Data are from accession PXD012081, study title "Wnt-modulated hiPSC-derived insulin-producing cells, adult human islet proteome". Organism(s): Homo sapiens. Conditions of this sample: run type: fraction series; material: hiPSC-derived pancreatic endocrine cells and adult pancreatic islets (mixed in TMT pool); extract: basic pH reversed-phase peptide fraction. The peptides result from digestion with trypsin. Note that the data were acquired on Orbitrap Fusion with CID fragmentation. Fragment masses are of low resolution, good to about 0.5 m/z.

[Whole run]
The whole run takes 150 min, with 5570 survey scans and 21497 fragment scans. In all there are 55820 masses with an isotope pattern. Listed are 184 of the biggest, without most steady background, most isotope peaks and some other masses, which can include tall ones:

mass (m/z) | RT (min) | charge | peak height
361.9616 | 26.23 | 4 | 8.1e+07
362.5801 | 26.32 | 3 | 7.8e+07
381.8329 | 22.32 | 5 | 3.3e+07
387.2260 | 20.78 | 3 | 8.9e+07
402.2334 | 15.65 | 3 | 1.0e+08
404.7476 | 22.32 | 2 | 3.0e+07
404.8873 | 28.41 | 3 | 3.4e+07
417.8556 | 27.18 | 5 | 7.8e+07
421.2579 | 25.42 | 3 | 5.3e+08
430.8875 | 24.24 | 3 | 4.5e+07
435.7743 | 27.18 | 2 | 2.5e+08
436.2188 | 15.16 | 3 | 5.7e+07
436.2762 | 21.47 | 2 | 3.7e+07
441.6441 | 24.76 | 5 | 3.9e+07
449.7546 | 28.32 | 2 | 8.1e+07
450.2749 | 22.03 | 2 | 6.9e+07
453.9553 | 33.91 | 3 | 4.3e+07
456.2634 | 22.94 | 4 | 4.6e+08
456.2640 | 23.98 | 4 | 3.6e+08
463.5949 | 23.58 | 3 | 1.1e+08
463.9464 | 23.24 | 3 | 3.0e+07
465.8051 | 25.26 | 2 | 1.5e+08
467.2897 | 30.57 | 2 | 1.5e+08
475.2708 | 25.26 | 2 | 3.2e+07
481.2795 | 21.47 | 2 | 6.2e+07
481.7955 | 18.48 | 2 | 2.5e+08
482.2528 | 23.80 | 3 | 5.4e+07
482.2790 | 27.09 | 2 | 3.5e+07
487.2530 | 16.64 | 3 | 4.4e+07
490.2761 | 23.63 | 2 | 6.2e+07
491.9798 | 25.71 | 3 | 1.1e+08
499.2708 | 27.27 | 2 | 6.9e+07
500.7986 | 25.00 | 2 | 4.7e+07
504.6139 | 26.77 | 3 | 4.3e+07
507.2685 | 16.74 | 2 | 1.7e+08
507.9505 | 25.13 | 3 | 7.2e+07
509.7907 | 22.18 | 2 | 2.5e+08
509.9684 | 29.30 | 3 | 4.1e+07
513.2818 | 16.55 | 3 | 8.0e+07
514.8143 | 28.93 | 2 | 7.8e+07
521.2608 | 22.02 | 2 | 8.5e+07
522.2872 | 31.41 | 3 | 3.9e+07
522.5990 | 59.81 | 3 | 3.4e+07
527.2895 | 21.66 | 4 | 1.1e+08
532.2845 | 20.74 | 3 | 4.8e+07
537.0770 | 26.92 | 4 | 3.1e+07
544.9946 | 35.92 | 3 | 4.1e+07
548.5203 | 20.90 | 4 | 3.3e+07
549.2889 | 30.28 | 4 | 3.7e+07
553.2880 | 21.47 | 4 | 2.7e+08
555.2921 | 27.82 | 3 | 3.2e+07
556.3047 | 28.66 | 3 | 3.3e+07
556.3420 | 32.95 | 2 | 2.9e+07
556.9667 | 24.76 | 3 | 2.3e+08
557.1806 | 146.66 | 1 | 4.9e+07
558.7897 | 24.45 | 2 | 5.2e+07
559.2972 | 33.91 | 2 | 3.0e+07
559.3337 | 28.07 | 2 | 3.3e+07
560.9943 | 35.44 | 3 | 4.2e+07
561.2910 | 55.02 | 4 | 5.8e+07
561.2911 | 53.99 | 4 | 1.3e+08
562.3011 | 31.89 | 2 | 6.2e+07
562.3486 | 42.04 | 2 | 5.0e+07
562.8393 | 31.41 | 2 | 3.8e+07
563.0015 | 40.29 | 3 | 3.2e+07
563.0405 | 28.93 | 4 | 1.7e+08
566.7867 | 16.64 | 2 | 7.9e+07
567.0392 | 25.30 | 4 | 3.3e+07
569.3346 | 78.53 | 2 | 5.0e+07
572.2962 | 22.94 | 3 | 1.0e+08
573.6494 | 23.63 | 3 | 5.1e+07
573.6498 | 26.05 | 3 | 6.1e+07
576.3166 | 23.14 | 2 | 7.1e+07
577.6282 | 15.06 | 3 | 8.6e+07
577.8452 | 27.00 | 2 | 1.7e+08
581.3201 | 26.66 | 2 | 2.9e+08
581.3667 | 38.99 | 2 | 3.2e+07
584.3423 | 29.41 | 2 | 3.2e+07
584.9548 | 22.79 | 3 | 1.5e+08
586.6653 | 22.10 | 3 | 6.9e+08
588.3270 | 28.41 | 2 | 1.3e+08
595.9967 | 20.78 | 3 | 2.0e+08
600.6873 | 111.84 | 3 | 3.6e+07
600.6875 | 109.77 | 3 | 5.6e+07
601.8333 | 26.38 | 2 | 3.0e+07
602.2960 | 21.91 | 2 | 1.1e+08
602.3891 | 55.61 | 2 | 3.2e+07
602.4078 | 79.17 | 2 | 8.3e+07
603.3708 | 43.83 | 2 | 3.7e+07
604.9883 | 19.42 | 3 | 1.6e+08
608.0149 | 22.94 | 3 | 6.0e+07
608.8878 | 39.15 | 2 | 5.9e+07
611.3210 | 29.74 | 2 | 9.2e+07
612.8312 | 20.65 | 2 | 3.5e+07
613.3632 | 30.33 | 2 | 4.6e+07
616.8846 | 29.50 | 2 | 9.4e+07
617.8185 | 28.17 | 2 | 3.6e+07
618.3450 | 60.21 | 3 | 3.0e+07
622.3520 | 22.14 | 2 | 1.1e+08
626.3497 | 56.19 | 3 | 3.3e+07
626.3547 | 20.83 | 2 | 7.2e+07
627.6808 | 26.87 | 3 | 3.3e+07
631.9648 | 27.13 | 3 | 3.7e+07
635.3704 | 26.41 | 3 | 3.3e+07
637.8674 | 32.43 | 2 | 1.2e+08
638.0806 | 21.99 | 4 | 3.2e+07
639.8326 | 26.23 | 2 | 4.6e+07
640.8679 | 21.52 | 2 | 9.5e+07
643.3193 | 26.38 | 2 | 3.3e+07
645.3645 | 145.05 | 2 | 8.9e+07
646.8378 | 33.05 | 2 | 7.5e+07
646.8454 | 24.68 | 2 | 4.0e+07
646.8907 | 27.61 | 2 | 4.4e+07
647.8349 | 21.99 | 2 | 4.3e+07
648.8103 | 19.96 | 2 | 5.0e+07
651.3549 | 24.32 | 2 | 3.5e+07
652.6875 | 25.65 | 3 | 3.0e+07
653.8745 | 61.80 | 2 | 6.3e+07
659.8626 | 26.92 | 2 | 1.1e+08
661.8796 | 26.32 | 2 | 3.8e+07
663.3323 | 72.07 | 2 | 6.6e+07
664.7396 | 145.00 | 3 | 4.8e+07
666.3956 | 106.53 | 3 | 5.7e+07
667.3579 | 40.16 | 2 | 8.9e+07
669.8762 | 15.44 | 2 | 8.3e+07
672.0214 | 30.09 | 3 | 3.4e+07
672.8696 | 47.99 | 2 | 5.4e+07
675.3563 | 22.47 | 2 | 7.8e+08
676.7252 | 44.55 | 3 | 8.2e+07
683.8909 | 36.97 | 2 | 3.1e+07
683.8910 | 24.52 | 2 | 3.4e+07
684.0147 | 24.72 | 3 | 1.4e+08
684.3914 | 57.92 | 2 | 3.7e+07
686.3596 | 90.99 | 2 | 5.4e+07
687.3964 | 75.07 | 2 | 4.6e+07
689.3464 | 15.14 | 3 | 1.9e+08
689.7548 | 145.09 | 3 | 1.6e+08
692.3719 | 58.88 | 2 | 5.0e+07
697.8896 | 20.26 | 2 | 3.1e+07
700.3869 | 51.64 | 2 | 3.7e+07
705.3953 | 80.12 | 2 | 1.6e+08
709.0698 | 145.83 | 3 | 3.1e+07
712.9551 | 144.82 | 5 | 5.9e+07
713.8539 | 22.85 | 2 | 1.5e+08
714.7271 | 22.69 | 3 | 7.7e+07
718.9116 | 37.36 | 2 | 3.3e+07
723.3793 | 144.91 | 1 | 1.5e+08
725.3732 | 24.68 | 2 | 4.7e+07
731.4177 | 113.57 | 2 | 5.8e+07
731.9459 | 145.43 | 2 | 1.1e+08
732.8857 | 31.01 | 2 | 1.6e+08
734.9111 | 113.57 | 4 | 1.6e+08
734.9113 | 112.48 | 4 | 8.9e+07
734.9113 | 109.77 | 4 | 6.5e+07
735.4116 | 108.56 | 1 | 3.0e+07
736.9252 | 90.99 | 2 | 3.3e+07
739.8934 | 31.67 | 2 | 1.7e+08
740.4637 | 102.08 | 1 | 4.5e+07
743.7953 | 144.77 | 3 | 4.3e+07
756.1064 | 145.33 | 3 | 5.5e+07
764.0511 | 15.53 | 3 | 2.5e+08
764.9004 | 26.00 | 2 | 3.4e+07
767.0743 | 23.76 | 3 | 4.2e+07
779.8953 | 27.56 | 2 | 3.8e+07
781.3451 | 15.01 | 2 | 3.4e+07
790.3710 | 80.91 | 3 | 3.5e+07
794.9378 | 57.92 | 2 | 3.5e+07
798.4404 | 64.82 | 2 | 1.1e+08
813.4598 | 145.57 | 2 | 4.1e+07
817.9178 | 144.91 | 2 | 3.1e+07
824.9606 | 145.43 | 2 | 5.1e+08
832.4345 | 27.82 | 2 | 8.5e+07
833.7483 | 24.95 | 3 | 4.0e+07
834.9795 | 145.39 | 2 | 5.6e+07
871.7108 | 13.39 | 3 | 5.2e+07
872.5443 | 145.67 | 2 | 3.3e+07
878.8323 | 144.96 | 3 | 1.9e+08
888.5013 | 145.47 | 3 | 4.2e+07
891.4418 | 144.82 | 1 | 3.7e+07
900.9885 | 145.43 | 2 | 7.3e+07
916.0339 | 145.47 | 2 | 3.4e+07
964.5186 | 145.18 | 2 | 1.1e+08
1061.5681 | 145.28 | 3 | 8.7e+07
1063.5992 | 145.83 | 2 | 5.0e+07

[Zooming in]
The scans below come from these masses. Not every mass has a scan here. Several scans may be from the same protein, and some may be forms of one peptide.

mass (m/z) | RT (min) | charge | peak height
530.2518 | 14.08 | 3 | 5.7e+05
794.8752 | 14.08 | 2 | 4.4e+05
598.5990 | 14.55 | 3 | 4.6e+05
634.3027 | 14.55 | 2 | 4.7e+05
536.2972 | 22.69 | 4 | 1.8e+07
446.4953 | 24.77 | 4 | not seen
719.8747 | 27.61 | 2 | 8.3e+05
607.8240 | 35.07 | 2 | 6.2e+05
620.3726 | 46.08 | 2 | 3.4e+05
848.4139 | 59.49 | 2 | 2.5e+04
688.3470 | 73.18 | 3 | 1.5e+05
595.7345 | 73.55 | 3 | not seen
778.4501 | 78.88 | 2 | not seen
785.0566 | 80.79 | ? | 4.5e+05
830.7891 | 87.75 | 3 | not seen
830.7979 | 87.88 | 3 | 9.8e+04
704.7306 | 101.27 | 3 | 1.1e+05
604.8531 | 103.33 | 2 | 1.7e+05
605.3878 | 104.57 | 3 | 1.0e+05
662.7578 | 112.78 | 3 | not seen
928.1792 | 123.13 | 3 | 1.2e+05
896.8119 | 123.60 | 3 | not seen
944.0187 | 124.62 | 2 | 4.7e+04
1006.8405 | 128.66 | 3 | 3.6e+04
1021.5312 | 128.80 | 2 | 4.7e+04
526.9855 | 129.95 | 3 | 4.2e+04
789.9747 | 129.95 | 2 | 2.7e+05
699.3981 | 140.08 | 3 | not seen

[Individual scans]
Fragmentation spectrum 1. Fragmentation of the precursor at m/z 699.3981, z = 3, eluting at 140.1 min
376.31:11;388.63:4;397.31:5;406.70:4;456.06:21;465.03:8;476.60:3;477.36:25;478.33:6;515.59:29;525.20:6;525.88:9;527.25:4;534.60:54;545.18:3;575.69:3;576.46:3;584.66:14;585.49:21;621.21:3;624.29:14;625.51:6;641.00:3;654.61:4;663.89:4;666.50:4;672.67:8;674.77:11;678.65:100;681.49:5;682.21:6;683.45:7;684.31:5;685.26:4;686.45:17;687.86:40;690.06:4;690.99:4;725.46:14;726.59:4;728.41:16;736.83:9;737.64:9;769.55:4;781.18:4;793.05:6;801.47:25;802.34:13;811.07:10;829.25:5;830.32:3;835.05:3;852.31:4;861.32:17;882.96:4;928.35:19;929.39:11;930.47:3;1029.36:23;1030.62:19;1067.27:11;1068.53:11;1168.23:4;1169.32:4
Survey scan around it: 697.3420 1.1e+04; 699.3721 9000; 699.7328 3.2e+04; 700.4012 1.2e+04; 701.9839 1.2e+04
Ions assigned: 376.31 (y1), 477.36 (y2), 478.33 (y2 13C), 515.59 (b8^2), 527.25 (b3), 534.60 (y7^2), 584.66 (y8^2), 624.29 (y3), 686.45 (b11^2), 725.46 (y4), 726.59 (y4 13C), 728.41 (b5 or y11^2), 736.83 (b12^2), 801.47 (b13-H2O^2 or a6), 861.32 (b14^2), 928.35 (b7), 929.39 (b7 13C), 1029.36 (b8), 1067.27 (y7)
Ranked matches: {"[+229.1629]-AIINSTVTPNMTFTK[+229.1629]": 0.99}
Protein: Homer protein homolog 3 (HOMER3, Q9NSC5)

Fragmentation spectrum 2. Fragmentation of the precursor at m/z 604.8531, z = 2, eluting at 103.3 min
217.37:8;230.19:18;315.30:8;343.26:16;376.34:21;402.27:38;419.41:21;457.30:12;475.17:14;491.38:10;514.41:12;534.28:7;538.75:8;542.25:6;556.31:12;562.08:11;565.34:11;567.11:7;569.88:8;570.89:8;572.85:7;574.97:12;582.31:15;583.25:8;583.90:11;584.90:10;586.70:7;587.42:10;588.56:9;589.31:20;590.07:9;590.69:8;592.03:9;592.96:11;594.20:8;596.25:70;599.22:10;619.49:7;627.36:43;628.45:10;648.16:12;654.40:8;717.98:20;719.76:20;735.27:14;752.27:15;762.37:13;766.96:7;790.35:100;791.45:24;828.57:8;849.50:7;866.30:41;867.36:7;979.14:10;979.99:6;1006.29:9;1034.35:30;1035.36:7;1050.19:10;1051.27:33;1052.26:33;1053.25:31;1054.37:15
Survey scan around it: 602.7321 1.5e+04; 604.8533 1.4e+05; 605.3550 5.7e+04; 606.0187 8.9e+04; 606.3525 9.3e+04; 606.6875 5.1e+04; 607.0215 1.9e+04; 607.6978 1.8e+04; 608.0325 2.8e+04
Ions assigned: 315.30 (a1), 343.26 (b1), 419.41 (y3), 457.30 (b2), 514.41 (b3), 582.31 (y4), 596.25 (precursor-H2O^2), 627.36 (b4), 628.45 (b4 13C), 735.27 (y6-NH3), 752.27 (y6), 790.35 (b5), 791.45 (b5 13C), 849.50 (y7-NH3), 866.30 (y7), 867.36 (y7 13C), 1034.35 (b7), 1035.36 (b7 13C)
Ranked matches: {"[+229.1629]-LNGLYPFR": 0.99}
Protein: Plasminogen activator inhibitor 2 (SERPINB2, P05120)

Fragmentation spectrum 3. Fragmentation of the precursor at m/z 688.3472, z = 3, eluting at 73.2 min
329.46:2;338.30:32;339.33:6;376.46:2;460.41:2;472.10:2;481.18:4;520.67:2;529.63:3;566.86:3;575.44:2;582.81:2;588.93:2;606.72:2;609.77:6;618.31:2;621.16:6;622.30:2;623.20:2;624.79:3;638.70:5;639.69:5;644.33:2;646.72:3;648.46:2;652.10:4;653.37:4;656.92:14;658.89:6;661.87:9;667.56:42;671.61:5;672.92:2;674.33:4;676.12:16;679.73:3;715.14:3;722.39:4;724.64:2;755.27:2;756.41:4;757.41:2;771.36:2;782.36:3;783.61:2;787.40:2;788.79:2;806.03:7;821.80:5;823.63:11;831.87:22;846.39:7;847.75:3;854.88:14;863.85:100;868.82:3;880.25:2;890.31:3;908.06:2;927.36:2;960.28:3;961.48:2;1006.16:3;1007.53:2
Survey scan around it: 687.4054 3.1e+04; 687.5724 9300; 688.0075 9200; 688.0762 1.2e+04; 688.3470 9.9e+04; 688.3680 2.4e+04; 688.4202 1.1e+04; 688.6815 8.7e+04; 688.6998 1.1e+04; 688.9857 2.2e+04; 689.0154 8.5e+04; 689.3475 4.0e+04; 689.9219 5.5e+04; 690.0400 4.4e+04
Ions assigned: 338.30 (y2), 618.31 (b4), 671.61 (b10^2), 722.39 (y6), 756.41 (b12^2), 806.03 (b13^2), 823.63 (y7), 846.39 (b6), 854.88 (b14-H2O^2 or b14-NH3^2), 863.85 (b14^2)
Ranked matches: {"[+229.1629]-GLM[+15.9949]AIDC[+57.0215]PHTGIVDYR": 0.98}
Protein: L-2-hydroxyglutarate dehydrogenase, mitochondrial (L2HGDH, Q9H9P8)

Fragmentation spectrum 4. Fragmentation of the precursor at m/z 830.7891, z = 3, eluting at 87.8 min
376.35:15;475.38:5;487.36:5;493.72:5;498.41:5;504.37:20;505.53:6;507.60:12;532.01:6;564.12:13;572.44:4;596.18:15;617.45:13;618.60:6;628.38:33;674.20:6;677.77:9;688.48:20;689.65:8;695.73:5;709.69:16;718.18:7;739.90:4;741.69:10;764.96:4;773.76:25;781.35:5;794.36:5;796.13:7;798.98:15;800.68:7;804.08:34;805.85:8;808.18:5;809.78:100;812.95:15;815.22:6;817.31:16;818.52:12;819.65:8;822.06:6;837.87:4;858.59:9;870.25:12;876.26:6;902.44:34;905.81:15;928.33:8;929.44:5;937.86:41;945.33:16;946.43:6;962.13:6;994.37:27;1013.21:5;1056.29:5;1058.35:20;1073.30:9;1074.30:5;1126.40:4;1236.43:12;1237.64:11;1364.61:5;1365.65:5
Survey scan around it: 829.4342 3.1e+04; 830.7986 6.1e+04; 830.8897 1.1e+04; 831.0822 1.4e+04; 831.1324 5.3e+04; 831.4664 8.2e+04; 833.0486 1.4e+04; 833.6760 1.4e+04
Ions assigned: 376.35 (y1), 487.36 (y2-NH3), 504.37 (y2), 505.53 (y2 13C), 507.60 (b7^2), 564.12 (b8^2), 617.45 (y3), 618.60 (y3 13C), 688.48 (y4), 689.65 (y4 13C), 709.69 (b10^2), 773.76 (b11^2), 798.98 (y11-H2O^2), 808.18 (y11^2), 817.31 (y5), 858.59 (y12^2 or b6-H2O), 902.44 (b13^2), 937.86 (b14^2), 945.33 (y6), 946.43 (y6 13C), 994.37 (b15^2), 1058.35 (b16^2), 1364.61 (y9), 1365.65 (y9 13C)
Ranked matches: {"[+229.1629]-M[+15.9949]AIITTHLQYQQEAIQK[+229.1629]": 0.90}
Protein: BLOC-1-related complex subunit 7 (BORCS7, Q96B45)

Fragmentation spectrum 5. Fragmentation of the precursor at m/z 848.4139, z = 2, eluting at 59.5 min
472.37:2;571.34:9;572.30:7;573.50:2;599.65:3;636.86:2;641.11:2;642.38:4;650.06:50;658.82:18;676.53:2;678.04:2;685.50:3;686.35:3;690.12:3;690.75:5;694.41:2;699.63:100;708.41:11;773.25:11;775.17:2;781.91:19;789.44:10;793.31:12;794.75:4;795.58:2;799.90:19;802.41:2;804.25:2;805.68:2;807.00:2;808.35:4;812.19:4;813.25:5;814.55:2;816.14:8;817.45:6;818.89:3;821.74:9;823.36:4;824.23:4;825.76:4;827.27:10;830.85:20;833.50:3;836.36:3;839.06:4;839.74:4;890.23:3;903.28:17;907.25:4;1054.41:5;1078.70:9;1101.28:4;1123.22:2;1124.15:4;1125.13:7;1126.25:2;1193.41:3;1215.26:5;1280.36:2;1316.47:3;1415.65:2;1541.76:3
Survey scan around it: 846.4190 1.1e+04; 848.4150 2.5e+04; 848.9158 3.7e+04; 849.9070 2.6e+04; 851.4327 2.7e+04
Ions assigned: 571.34 (b3), 642.38 (b4), 775.17 (y7-H2O), 789.44 (b5), 793.31 (y7), 890.23 (y8-NH3), 903.28 (b6), 907.25 (y8), 1054.41 (y9), 1101.28 (b8), 1316.47 (b10), 1415.65 (b11)
Ranked matches: {"[+229.1629]-NQVAM[+15.9949]NPTNTVFD": 0.90}
Protein: Heat shock cognate 71 kDa protein (HSPA8, P11142)

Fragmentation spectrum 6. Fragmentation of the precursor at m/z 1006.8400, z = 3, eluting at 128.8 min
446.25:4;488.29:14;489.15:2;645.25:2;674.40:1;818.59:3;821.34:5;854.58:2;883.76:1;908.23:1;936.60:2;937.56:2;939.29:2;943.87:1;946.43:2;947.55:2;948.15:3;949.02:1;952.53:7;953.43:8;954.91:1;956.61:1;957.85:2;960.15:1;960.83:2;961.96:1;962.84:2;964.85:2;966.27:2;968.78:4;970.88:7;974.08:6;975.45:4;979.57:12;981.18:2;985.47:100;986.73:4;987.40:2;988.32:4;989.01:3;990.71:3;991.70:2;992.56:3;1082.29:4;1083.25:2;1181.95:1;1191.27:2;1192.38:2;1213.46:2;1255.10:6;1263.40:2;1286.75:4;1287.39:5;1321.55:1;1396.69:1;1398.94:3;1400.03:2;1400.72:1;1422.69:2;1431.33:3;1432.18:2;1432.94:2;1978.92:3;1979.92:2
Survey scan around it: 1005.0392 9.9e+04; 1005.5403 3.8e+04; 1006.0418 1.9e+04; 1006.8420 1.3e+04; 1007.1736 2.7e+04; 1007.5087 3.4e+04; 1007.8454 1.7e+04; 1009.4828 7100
Ions assigned: 446.25 (y4), 488.29 (y7^2), 953.43 (b7), 968.78 (y15^2), 975.45 (y7), 1082.29 (b8), 1083.25 (b8 13C), 1213.46 (y20^2), 1287.39 (b19^2)
Ranked matches: {"[+229.1629]-SLYGGFVEWQM[+15.9949]GEQADGK[+229.1629]DSIAR": 0.90}
Protein: Diphosphomevalonate decarboxylase (MVD, P53602)

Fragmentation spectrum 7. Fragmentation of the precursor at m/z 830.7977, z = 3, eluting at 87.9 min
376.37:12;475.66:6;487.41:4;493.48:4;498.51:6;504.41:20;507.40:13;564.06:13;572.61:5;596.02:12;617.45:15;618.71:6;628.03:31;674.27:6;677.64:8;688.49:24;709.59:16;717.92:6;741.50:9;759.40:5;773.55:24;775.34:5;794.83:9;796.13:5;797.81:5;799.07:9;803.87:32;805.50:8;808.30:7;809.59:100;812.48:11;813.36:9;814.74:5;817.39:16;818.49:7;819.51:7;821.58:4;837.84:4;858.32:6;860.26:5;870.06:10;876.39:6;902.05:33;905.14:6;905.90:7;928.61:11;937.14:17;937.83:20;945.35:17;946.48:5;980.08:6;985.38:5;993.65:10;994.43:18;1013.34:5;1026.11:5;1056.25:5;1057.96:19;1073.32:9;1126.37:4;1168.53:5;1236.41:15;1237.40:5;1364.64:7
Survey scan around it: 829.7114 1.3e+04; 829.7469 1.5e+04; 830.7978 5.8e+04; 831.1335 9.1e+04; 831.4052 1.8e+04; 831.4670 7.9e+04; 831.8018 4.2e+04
The same precursor as scan 4 and at about the same time. Recurring here: scan 4's b15^2, y1, y2, y3, y4, y5, y6 and y9.
Ions assigned: 376.37 (y1), 504.41 (y2), 507.40 (b7^2), 564.06 (b8^2), 617.45 (y3), 628.03 (b9^2), 688.49 (y4), 709.59 (b10^2), 773.55 (b11^2), 775.34 (b5), 799.07 (y11-H2O^2), 817.39 (y5), 818.49 (y5 13C), 876.39 (b6), 902.05 (b13^2), 928.61 (b14-H2O^2 or y6-NH3), 937.83 (b14^2), 945.35 (y6), 946.48 (y6 13C), 994.43 (b15^2), 1057.96 (b16^2 or y16^2), 1364.64 (y9)
Ranked matches: {"[+229.1629]-M[+15.9949]AIITTHLQYQQEAIQK[+229.1629]": 0.99}
Protein: BLOC-1-related complex subunit 7 (BORCS7, Q96B45)

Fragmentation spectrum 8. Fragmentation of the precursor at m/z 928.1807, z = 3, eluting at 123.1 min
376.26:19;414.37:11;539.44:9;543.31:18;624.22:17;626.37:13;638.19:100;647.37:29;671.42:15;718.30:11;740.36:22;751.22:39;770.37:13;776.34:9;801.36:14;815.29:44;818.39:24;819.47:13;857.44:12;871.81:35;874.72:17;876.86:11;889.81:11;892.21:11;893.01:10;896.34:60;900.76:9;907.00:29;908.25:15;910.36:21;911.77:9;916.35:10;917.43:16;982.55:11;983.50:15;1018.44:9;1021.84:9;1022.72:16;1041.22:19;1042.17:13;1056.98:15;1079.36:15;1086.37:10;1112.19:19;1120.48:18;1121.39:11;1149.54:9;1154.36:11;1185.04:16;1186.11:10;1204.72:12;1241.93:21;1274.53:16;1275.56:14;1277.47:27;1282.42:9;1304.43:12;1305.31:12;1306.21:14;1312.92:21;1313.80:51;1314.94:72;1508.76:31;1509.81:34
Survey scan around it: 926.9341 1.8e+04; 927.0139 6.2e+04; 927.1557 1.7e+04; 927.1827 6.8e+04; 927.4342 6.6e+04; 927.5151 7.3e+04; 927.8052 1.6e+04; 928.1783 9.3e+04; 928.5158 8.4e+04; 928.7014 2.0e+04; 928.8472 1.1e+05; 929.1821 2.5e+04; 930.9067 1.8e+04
Ions assigned: 376.26 (y1), 414.37 (b2), 539.44 (y2), 543.31 (b3), 626.37 (y3), 638.19 (b7^2), 671.42 (b4), 740.36 (y4), 751.22 (b9^2), 801.36 (b5-NH3), 815.29 (b10^2), 818.39 (b5), 819.47 (b5 13C), 871.81 (b11^2), 917.43 (b6), 983.50 (y13^2), 1056.98 (y14^2), 1079.36 (b15^2), 1120.48 (y15^2), 1185.04 (y16^2), 1241.93 (y17^2), 1508.76 (y11), 1509.81 (y11 13C)
Ranked matches: {"[+229.1629]-ALEQFVK[+229.1629]PEQLDGENSYK[+229.1629]": 0.99}
Protein: Ubiquitin carboxyl-terminal hydrolase 42 (USP42, Q9H9J4)

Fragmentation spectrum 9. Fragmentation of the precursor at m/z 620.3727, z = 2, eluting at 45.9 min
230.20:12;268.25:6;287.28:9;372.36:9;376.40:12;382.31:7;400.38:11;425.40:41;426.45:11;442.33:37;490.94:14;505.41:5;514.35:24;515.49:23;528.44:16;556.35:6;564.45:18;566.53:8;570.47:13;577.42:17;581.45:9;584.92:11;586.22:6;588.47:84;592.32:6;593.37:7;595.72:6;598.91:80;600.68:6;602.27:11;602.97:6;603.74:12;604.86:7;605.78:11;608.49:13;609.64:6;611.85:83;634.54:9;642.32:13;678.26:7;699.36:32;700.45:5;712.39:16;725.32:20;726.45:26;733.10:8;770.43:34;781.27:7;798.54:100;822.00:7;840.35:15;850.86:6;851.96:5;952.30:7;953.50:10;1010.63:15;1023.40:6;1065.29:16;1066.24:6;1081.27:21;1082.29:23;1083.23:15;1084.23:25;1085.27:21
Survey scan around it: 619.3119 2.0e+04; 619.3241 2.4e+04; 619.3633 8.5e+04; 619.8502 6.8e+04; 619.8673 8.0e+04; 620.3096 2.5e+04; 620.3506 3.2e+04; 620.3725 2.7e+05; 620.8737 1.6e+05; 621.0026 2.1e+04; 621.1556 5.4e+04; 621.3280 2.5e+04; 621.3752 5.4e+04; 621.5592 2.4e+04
Ions assigned: 287.28 (b1), 372.36 (a2), 382.31 (b2-H2O), 400.38 (b2), 442.33 (y4), 528.44 (b3), 642.32 (b4), 699.36 (b5), 700.45 (b5 13C), 712.39 (y7), 798.54 (b6), 840.35 (y8), 953.50 (y9)
Ranked matches: {"[+229.1629]-GLQNGVPGLR": 0.99}
Protein: L-2-hydroxyglutarate dehydrogenase, mitochondrial (L2HGDH, Q9H9P8)

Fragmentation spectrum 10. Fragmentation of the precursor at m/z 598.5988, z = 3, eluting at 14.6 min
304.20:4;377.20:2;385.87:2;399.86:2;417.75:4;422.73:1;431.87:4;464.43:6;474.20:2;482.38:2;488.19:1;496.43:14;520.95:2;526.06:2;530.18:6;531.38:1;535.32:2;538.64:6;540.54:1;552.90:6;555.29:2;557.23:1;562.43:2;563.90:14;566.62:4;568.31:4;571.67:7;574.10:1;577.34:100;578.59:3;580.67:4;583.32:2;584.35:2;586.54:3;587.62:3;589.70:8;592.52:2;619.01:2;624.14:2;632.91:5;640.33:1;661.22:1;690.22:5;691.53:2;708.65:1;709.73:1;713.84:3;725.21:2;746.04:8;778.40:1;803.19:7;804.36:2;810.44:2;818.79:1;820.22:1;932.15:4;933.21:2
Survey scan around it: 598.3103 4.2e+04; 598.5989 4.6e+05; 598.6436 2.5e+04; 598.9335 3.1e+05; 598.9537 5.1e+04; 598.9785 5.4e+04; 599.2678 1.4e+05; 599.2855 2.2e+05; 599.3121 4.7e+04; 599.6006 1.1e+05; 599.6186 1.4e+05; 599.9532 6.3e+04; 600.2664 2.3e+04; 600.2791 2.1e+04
Ions assigned: 304.20 (y2), 377.20 (b1), 496.43 (b6^2), 530.18 (y4), 531.38 (y4 13C), 535.32 (y8^2), 552.90 (b7^2), 632.91 (b8^2), 690.22 (y5), 746.04 (b10^2), 803.19 (y6), 804.36 (y6 13C)
Ranked matches: {"[+229.1629]-M[+15.9949]SC[+57.0215]THELC[+57.0215]PEER": 0.99}
Protein: Nck-associated protein 1 (NCKAP1, Q9Y2A7)

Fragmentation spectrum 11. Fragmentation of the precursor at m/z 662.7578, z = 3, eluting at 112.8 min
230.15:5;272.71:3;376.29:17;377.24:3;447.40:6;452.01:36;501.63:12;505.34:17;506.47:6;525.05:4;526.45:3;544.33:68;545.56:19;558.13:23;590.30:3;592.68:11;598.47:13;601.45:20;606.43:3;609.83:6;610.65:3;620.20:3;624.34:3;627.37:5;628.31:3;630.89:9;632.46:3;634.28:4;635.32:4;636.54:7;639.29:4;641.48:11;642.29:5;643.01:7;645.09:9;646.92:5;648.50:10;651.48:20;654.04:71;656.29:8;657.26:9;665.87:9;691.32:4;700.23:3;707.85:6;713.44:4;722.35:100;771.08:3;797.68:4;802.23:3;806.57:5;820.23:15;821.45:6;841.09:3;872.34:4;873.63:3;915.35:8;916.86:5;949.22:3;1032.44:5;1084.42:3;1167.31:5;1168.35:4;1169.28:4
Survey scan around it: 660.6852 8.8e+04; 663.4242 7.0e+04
Ions assigned: 376.29 (y1), 377.24 (y1 13C), 447.40 (y2), 452.01 (b4^2), 501.63 (b5^2), 544.33 (y3), 558.13 (b6^2), 601.45 (b7^2), 665.87 (b8^2), 722.35 (b9^2)
Ranked matches: {"[+229.1629]-LK[+229.1629]SDVLSQLPAK[+229.1629]": 0.99}
Protein: SWI/SNF-related matrix-associated actin-dependent regulator of chromatin subfamily A-like protein 1 (SMARCAL1, Q9NZC9)

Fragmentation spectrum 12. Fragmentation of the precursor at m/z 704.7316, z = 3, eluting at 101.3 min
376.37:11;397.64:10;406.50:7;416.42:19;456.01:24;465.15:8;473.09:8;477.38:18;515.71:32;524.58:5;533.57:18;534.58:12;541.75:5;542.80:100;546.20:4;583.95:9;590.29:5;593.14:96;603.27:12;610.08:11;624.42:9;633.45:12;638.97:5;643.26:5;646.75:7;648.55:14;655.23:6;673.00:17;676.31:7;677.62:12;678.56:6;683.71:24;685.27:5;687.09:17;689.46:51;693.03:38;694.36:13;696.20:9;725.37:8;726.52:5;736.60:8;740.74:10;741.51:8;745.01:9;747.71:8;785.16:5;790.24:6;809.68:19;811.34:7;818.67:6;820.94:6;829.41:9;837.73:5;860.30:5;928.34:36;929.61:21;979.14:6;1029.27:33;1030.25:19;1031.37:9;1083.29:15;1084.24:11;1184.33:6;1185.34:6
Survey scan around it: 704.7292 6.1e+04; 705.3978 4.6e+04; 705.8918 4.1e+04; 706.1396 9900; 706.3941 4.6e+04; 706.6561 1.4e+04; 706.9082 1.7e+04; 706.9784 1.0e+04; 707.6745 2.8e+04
Compared with scan 1, this peptide measures about 16.00 Da heavier. Recurring here: scan 1's b7, b8, b8^2, y2 and y4. Moved by the same mass, divided by the ion's charge: that scan's b11^2 to 694.36, b12^2 to 745.01, y7 to 1083.29, y8^2 to 593.14.
Ions assigned: 477.38 (y2), 515.71 (b8^2), 593.14 (y8^2), 683.71 (y10-H2O^2), 685.27 (b11-H2O^2), 693.03 (y10^2), 694.36 (b11^2), 725.37 (y4), 726.52 (y4 13C), 736.60 (y11^2), 745.01 (b12^2), 811.34 (b6-H2O), 829.41 (b6), 928.34 (b7), 1029.27 (b8), 1030.25 (b8 13C), 1083.29 (y7), 1084.24 (y7 13C), 1184.33 (y8)
Ranked matches: {"[+229.1629]-AIINSTVTPNM[+15.9949]TFTK[+229.1629]": 0.99}
Protein: Homer protein homolog 3 (HOMER3, Q9NSC5)

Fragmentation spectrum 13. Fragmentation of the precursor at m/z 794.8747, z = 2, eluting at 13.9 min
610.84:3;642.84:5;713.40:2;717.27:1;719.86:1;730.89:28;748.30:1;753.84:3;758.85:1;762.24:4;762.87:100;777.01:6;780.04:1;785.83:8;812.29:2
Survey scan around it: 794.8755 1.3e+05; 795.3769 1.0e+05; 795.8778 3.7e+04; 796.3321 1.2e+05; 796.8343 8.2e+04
Ions assigned: 642.84 (y6^2), 785.83 (precursor-H2O^2)
Ranked matches: {"[+42.0106]-M[+15.9949]DK[+229.1629]DC[+57.0215]EM[+15.9949]K[+229.1629]": 0.90}
Protein: Methylated-DNA--protein-cysteine methyltransferase (MGMT, P16455)

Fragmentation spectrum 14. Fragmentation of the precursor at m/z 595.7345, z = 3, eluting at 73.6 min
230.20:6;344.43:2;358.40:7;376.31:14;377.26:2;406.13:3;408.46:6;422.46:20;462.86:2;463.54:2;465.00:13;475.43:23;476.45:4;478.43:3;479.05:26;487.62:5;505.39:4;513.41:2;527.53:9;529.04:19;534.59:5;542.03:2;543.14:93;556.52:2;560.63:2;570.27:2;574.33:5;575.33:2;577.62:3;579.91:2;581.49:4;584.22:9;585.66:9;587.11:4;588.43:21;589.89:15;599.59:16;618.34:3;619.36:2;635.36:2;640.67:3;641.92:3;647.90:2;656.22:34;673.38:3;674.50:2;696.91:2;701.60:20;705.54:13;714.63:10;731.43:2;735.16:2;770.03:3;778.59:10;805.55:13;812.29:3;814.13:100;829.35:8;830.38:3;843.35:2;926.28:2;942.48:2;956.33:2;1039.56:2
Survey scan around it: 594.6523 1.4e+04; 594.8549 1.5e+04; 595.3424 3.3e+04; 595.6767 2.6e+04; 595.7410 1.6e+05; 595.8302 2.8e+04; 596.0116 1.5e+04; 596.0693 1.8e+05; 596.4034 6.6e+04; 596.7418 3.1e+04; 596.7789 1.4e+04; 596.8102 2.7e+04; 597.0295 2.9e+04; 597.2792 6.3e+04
Ions assigned: 376.31 (y1), 377.26 (y1 13C), 422.46 (b3^2), 475.43 (y2), 476.45 (y2 13C), 479.05 (b4^2), 543.14 (b5^2), 588.43 (y3), 589.89 (precursor-H2O^3), 599.59 (b6^2), 656.22 (b7^2), 701.60 (y4), 705.54 (b8^2), 714.63 (y8^2)
Ranked matches: {"[+229.1629]-QK[+229.1629]QLQIIVK[+229.1629]": 0.99}
Protein: CUB and zona pellucida-like domain-containing protein 1 (CUZD1, Q86UP6)

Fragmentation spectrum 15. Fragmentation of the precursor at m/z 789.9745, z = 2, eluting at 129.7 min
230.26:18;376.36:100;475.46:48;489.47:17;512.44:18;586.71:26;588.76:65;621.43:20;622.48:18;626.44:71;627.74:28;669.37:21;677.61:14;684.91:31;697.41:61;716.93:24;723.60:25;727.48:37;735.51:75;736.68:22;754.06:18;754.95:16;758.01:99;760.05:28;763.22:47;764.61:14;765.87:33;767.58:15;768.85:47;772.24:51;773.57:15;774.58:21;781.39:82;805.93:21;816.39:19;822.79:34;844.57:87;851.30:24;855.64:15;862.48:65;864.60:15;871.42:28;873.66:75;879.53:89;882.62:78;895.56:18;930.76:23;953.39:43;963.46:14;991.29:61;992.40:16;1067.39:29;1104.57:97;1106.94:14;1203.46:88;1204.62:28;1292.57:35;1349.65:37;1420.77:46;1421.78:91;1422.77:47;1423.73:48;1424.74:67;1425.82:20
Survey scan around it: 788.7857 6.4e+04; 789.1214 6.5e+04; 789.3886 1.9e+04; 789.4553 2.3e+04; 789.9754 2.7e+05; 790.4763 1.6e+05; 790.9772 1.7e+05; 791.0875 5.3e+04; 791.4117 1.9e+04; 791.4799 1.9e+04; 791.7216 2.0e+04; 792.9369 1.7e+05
Ions assigned: 376.36 (y1), 475.46 (y2), 512.44 (b3), 626.44 (b4), 697.41 (b5), 735.51 (y4), 736.68 (y4 13C), 781.39 (precursor-H2O^2), 844.57 (b6), 882.62 (y5), 953.39 (y6), 1104.57 (b8), 1292.57 (y9)
Ranked matches: {"[+229.1629]-GPQNAFFLVK[+229.1629]": 0.99}
Protein: Transcriptional enhancer factor TEF-1 (TEAD1, P28347)

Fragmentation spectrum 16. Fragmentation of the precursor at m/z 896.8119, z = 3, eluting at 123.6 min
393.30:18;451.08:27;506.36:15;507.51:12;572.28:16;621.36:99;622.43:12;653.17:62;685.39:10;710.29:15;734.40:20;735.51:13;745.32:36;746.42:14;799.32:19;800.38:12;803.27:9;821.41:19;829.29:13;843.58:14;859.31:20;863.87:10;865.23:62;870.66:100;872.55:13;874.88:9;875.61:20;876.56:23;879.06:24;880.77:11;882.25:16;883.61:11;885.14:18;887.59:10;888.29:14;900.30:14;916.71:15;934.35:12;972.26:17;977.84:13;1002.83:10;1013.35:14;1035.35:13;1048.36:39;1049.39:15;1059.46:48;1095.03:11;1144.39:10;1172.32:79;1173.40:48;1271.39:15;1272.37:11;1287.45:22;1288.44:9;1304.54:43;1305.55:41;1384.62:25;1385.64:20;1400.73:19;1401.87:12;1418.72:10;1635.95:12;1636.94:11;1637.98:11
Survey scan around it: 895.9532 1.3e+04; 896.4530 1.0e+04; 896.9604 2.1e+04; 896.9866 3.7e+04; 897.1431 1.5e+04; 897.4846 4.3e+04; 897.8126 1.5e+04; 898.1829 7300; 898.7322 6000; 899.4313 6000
Ions assigned: 572.28 (y5), 653.17 (y12^2), 685.39 (y6), 799.32 (y7), 800.38 (y7 13C), 829.29 (b6), 882.25 (b7-H2O), 900.30 (b7), 1002.83 (b17^2), 1013.35 (b8), 1035.35 (y9), 1059.46 (b18^2), 1095.03 (b19^2), 1144.39 (b20^2), 1271.39 (b10), 1272.37 (b10 13C), 1304.54 (y12), 1305.55 (y12 13C), 1384.62 (b11), 1385.64 (b11 13C)
Ranked matches: {"[+229.1629]-SPEGTQALEELPGDHVNIAVQVR": 0.99}
Protein: Insulin-like growth factor-binding protein-like 1 (IGFBPL1, Q8WX77)

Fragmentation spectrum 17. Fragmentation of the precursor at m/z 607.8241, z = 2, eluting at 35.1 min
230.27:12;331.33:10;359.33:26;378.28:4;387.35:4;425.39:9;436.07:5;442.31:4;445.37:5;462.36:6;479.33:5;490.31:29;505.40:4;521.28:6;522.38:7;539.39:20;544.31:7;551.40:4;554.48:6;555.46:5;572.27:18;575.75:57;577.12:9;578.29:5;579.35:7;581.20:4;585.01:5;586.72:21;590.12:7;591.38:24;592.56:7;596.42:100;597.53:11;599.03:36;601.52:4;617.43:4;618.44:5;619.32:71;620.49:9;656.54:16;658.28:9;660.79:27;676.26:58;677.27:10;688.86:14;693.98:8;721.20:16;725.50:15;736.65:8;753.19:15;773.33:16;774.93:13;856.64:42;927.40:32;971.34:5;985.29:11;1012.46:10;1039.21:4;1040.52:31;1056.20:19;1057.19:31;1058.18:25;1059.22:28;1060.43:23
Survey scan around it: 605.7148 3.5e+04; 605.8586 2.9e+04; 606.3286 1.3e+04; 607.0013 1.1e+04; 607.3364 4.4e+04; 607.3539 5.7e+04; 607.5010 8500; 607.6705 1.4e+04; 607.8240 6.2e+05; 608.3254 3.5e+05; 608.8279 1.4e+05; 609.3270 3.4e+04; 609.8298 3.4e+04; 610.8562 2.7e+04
Ions assigned: 331.33 (a1), 359.33 (b1), 425.39 (y4-NH3), 442.31 (y4), 462.36 (a2), 490.31 (b2), 522.38 (y5-NH3), 539.39 (y5), 579.35 (y6-NH3), 591.38 (a3), 596.42 (y6), 597.53 (y6 13C), 599.03 (precursor-H2O^2), 601.52 (b3-H2O), 619.32 (b3), 620.49 (b3 13C), 658.28 (b4-H2O), 676.26 (b4), 677.27 (b4 13C), 725.50 (y7), 773.33 (b5), 856.64 (y8), 927.40 (b7), 1040.52 (b8)
Ranked matches: {"[+229.1629]-EMEGPPGLR": 0.99}
Protein: GDH/6PGL endoplasmic bifunctional protein (H6PD, O95479)

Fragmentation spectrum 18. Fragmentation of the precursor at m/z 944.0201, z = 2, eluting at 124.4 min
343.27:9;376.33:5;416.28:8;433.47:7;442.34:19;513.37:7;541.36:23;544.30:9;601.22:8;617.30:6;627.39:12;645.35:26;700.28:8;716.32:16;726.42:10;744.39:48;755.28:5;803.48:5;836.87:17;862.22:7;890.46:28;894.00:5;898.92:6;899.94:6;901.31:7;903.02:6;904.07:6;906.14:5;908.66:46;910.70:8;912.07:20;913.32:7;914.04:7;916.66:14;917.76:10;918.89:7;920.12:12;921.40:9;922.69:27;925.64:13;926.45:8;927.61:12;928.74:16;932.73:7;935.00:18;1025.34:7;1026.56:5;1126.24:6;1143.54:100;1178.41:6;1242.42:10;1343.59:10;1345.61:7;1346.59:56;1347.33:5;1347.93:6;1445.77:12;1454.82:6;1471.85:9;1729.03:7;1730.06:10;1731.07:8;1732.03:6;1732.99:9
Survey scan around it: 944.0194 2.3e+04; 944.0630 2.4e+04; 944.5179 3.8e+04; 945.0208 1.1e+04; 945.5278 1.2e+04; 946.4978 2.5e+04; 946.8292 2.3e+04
Ions assigned: 416.28 (b2), 544.30 (b3), 627.39 (b4-H2O), 645.35 (b4), 716.32 (a5), 726.42 (b5-H2O), 744.39 (b5), 862.22 (y7), 935.00 (precursor-H2O^2), 1025.34 (b8), 1143.54 (y10), 1242.42 (y11), 1343.59 (y12), 1454.82 (y13-NH3), 1471.85 (y13)
Ranked matches: {"[+229.1629]-GEQTVPALNLQNAFR": 0.85, "other": 0.15}
Protein: FACT complex subunit SPT16 (SUPT16H, Q9Y5B9)

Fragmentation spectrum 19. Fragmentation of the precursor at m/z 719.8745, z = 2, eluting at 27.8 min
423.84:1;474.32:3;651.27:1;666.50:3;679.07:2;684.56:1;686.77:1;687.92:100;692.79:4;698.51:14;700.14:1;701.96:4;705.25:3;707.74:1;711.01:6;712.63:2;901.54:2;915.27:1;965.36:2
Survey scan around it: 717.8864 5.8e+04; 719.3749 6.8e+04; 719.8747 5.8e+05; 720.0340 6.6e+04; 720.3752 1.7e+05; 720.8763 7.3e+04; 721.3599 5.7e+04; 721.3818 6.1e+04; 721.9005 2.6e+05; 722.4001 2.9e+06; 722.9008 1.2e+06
Ions assigned: 711.01 (precursor-H2O^2), 965.36 (y8)
Ranked matches: {"[+229.1629]-EDNTLIM[+15.9949]TTR": 0.60, "other": 0.40}
Protein: BBSome complex member BBS1 (BBS1, Q8NFJ9), if the peptide is right

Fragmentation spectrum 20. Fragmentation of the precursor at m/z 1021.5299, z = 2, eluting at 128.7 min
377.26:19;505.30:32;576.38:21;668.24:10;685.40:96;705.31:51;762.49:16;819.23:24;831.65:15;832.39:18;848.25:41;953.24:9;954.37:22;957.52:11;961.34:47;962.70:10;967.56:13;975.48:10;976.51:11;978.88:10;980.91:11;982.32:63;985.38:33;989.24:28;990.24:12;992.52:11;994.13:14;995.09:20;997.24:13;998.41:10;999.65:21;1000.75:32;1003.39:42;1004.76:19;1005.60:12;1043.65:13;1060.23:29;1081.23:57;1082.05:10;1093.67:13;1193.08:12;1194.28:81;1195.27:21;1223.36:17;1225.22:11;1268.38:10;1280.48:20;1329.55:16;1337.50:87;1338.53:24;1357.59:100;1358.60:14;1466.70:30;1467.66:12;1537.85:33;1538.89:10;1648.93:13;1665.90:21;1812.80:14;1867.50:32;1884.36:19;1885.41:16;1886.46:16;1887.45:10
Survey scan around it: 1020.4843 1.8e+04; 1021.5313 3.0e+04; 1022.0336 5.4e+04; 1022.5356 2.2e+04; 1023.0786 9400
Ions assigned: 377.26 (b1), 505.30 (b2), 576.38 (b3), 668.24 (y6-NH3), 685.40 (y6), 705.31 (b4), 762.49 (b5), 819.23 (b6), 848.25 (y7), 954.37 (a7), 961.34 (y8), 982.32 (b7), 1060.23 (y9), 1081.23 (b8), 1082.05 (b8 13C), 1194.28 (b9), 1195.27 (b9 13C), 1223.36 (y10), 1280.48 (y11), 1329.55 (a10), 1337.50 (y12), 1338.53 (y12 13C), 1357.59 (b10), 1358.60 (b10 13C), 1466.70 (y13), 1467.66 (y13 13C), 1537.85 (y14), 1538.89 (y14 13C), 1665.90 (y15)
Ranked matches: {"[+229.1629]-FQAEGGYVLYPQIGDR": 0.99}
Protein: Ephrin-B3 (EFNB3, Q15768)

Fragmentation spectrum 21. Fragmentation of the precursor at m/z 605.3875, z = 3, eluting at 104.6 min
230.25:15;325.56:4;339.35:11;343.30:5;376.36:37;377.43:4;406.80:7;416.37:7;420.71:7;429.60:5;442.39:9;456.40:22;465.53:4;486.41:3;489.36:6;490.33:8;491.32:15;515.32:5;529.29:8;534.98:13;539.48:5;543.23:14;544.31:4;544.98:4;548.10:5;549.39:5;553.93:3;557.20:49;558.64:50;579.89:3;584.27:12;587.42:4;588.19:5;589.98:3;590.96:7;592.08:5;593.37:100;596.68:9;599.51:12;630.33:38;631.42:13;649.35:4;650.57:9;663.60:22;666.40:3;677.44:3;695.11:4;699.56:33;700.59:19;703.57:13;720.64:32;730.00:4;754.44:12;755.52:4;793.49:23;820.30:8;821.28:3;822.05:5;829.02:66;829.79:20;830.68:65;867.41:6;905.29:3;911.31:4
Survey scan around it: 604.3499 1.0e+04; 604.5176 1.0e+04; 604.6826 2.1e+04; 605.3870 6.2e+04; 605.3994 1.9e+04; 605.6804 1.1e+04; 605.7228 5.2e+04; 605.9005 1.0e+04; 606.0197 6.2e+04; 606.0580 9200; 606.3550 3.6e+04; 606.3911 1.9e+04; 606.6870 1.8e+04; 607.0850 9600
Ions assigned: 376.36 (y1), 377.43 (y1 13C), 416.37 (b1), 489.36 (y2), 515.32 (b2), 529.29 (y5^2), 558.64 (b6^2), 593.37 (y7^2), 599.51 (precursor-H2O^3), 630.33 (b3), 631.42 (b3 13C), 650.57 (y8^2), 663.60 (b8^2), 699.56 (y4), 700.59 (y4 13C)
Ranked matches: {"[+229.1629]-WVDGAK[+229.1629]PLLK[+229.1629]": 0.65, "other": 0.35}
Protein: Dedicator of cytokinesis protein 11 (DOCK11, Q5JSL3), if the peptide is right

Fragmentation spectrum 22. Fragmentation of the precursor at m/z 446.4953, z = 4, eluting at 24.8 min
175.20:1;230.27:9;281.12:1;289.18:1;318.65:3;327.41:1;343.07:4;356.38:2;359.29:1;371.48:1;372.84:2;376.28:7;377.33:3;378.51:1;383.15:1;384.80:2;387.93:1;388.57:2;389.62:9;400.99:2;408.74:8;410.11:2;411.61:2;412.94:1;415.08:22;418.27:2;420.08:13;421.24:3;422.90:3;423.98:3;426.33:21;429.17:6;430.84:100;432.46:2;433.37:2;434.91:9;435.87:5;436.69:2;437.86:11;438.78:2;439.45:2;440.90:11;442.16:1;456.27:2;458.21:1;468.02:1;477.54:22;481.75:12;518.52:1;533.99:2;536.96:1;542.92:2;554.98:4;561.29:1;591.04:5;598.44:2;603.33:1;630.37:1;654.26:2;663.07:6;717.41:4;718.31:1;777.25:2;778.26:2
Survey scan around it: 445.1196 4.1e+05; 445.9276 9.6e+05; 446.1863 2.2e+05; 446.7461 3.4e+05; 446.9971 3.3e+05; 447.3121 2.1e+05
Ions assigned: 230.27 (y4^2), 318.65 (y8^3), 408.74 (y7^2), 477.54 (y8^2), 533.99 (y9^2), 591.04 (y10^2), 663.07 (b9^2), 717.41 (b4), 718.31 (b4 13C)
Ranked matches: {"[+229.1629]-ILM[+15.9949]NLHNNEAGRR": 0.99}
Protein: Protein Wnt-5a (WNT5A, P41221)

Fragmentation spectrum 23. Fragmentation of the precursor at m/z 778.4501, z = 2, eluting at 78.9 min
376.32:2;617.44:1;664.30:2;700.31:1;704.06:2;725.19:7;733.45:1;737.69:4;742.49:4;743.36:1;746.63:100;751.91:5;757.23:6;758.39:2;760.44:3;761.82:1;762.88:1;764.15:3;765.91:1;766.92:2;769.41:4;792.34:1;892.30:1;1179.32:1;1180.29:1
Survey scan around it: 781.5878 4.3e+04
Ions assigned: 376.32 (y1), 769.41 (precursor-H2O^2), 792.34 (b5)
Ranked matches: {"[+229.1629]-FSSIQM[+15.9949]QLK[+229.1629]": 0.90}
Protein: Pre-B-cell leukemia transcription factor 1 (PBX1, P40424) (or a close relative)

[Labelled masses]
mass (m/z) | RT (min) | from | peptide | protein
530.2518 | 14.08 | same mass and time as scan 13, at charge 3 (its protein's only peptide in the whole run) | [+42.0106]-M[+15.9949]DK[+229.1629]DC[+57.0215]EM[+15.9949]K[+229.1629] | MGMT (rests on one peptide)
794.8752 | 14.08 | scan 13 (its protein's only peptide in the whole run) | [+42.0106]-M[+15.9949]DK[+229.1629]DC[+57.0215]EM[+15.9949]K[+229.1629] | MGMT (rests on one peptide)
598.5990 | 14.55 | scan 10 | [+229.1629]-M[+15.9949]SC[+57.0215]THELC[+57.0215]PEER | NCKAP1
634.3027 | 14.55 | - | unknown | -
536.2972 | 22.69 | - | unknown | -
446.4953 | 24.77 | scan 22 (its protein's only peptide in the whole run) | [+229.1629]-ILM[+15.9949]NLHNNEAGRR | WNT5A (rests on one peptide)
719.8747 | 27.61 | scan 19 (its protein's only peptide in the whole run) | [+229.1629]-EDNTLIM[+15.9949]TTR (uncertain) | BBS1, if the peptide is right (rests on one peptide)
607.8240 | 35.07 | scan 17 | [+229.1629]-EMEGPPGLR | H6PD
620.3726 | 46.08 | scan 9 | [+229.1629]-GLQNGVPGLR | L2HGDH
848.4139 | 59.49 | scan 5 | [+229.1629]-NQVAM[+15.9949]NPTNTVFD | HSPA8
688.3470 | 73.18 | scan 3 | [+229.1629]-GLM[+15.9949]AIDC[+57.0215]PHTGIVDYR | L2HGDH
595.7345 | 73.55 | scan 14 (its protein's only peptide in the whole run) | [+229.1629]-QK[+229.1629]QLQIIVK[+229.1629] | CUZD1 (rests on one peptide)
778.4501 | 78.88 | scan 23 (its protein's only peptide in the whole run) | [+229.1629]-FSSIQM[+15.9949]QLK[+229.1629] | PBX1 (or a close relative) (rests on one peptide)
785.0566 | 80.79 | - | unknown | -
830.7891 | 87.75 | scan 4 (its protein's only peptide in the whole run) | [+229.1629]-M[+15.9949]AIITTHLQYQQEAIQK[+229.1629] | BORCS7 (rests on one peptide)
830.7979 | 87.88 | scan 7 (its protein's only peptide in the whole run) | [+229.1629]-M[+15.9949]AIITTHLQYQQEAIQK[+229.1629] | BORCS7 (rests on one peptide)
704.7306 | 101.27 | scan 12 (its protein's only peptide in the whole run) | [+229.1629]-AIINSTVTPNM[+15.9949]TFTK[+229.1629] | HOMER3 (rests on one peptide)
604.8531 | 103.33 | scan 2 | [+229.1629]-LNGLYPFR | SERPINB2
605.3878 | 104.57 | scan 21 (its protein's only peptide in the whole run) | [+229.1629]-WVDGAK[+229.1629]PLLK[+229.1629] (uncertain) | DOCK11, if the peptide is right (rests on one peptide)
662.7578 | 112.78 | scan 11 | [+229.1629]-LK[+229.1629]SDVLSQLPAK[+229.1629] | SMARCAL1
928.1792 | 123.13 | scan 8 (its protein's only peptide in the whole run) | [+229.1629]-ALEQFVK[+229.1629]PEQLDGENSYK[+229.1629] | USP42 (rests on one peptide)
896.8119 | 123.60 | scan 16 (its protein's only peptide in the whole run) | [+229.1629]-SPEGTQALEELPGDHVNIAVQVR | IGFBPL1 (rests on one peptide)
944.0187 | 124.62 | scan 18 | [+229.1629]-GEQTVPALNLQNAFR | SUPT16H
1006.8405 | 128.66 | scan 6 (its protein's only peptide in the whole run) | [+229.1629]-SLYGGFVEWQM[+15.9949]GEQADGK[+229.1629]DSIAR | MVD (rests on one peptide)
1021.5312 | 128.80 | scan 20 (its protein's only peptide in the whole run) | [+229.1629]-FQAEGGYVLYPQIGDR | EFNB3 (rests on one peptide)
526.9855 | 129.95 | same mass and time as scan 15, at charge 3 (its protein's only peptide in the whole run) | [+229.1629]-GPQNAFFLVK[+229.1629] | TEAD1 (rests on one peptide)
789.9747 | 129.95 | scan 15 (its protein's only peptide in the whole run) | [+229.1629]-GPQNAFFLVK[+229.1629] | TEAD1 (rests on one peptide)
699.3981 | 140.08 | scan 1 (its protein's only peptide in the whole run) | [+229.1629]-AIINSTVTPNMTFTK[+229.1629] | HOMER3 (rests on one peptide)

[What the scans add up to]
- Scans 3 and 9: 2 peptides of L-2-hydroxyglutarate dehydrogenase, mitochondrial (L2HGDH, Q9H9P8). These scans cover residues 156-165 and 181-196 of its 463 residues.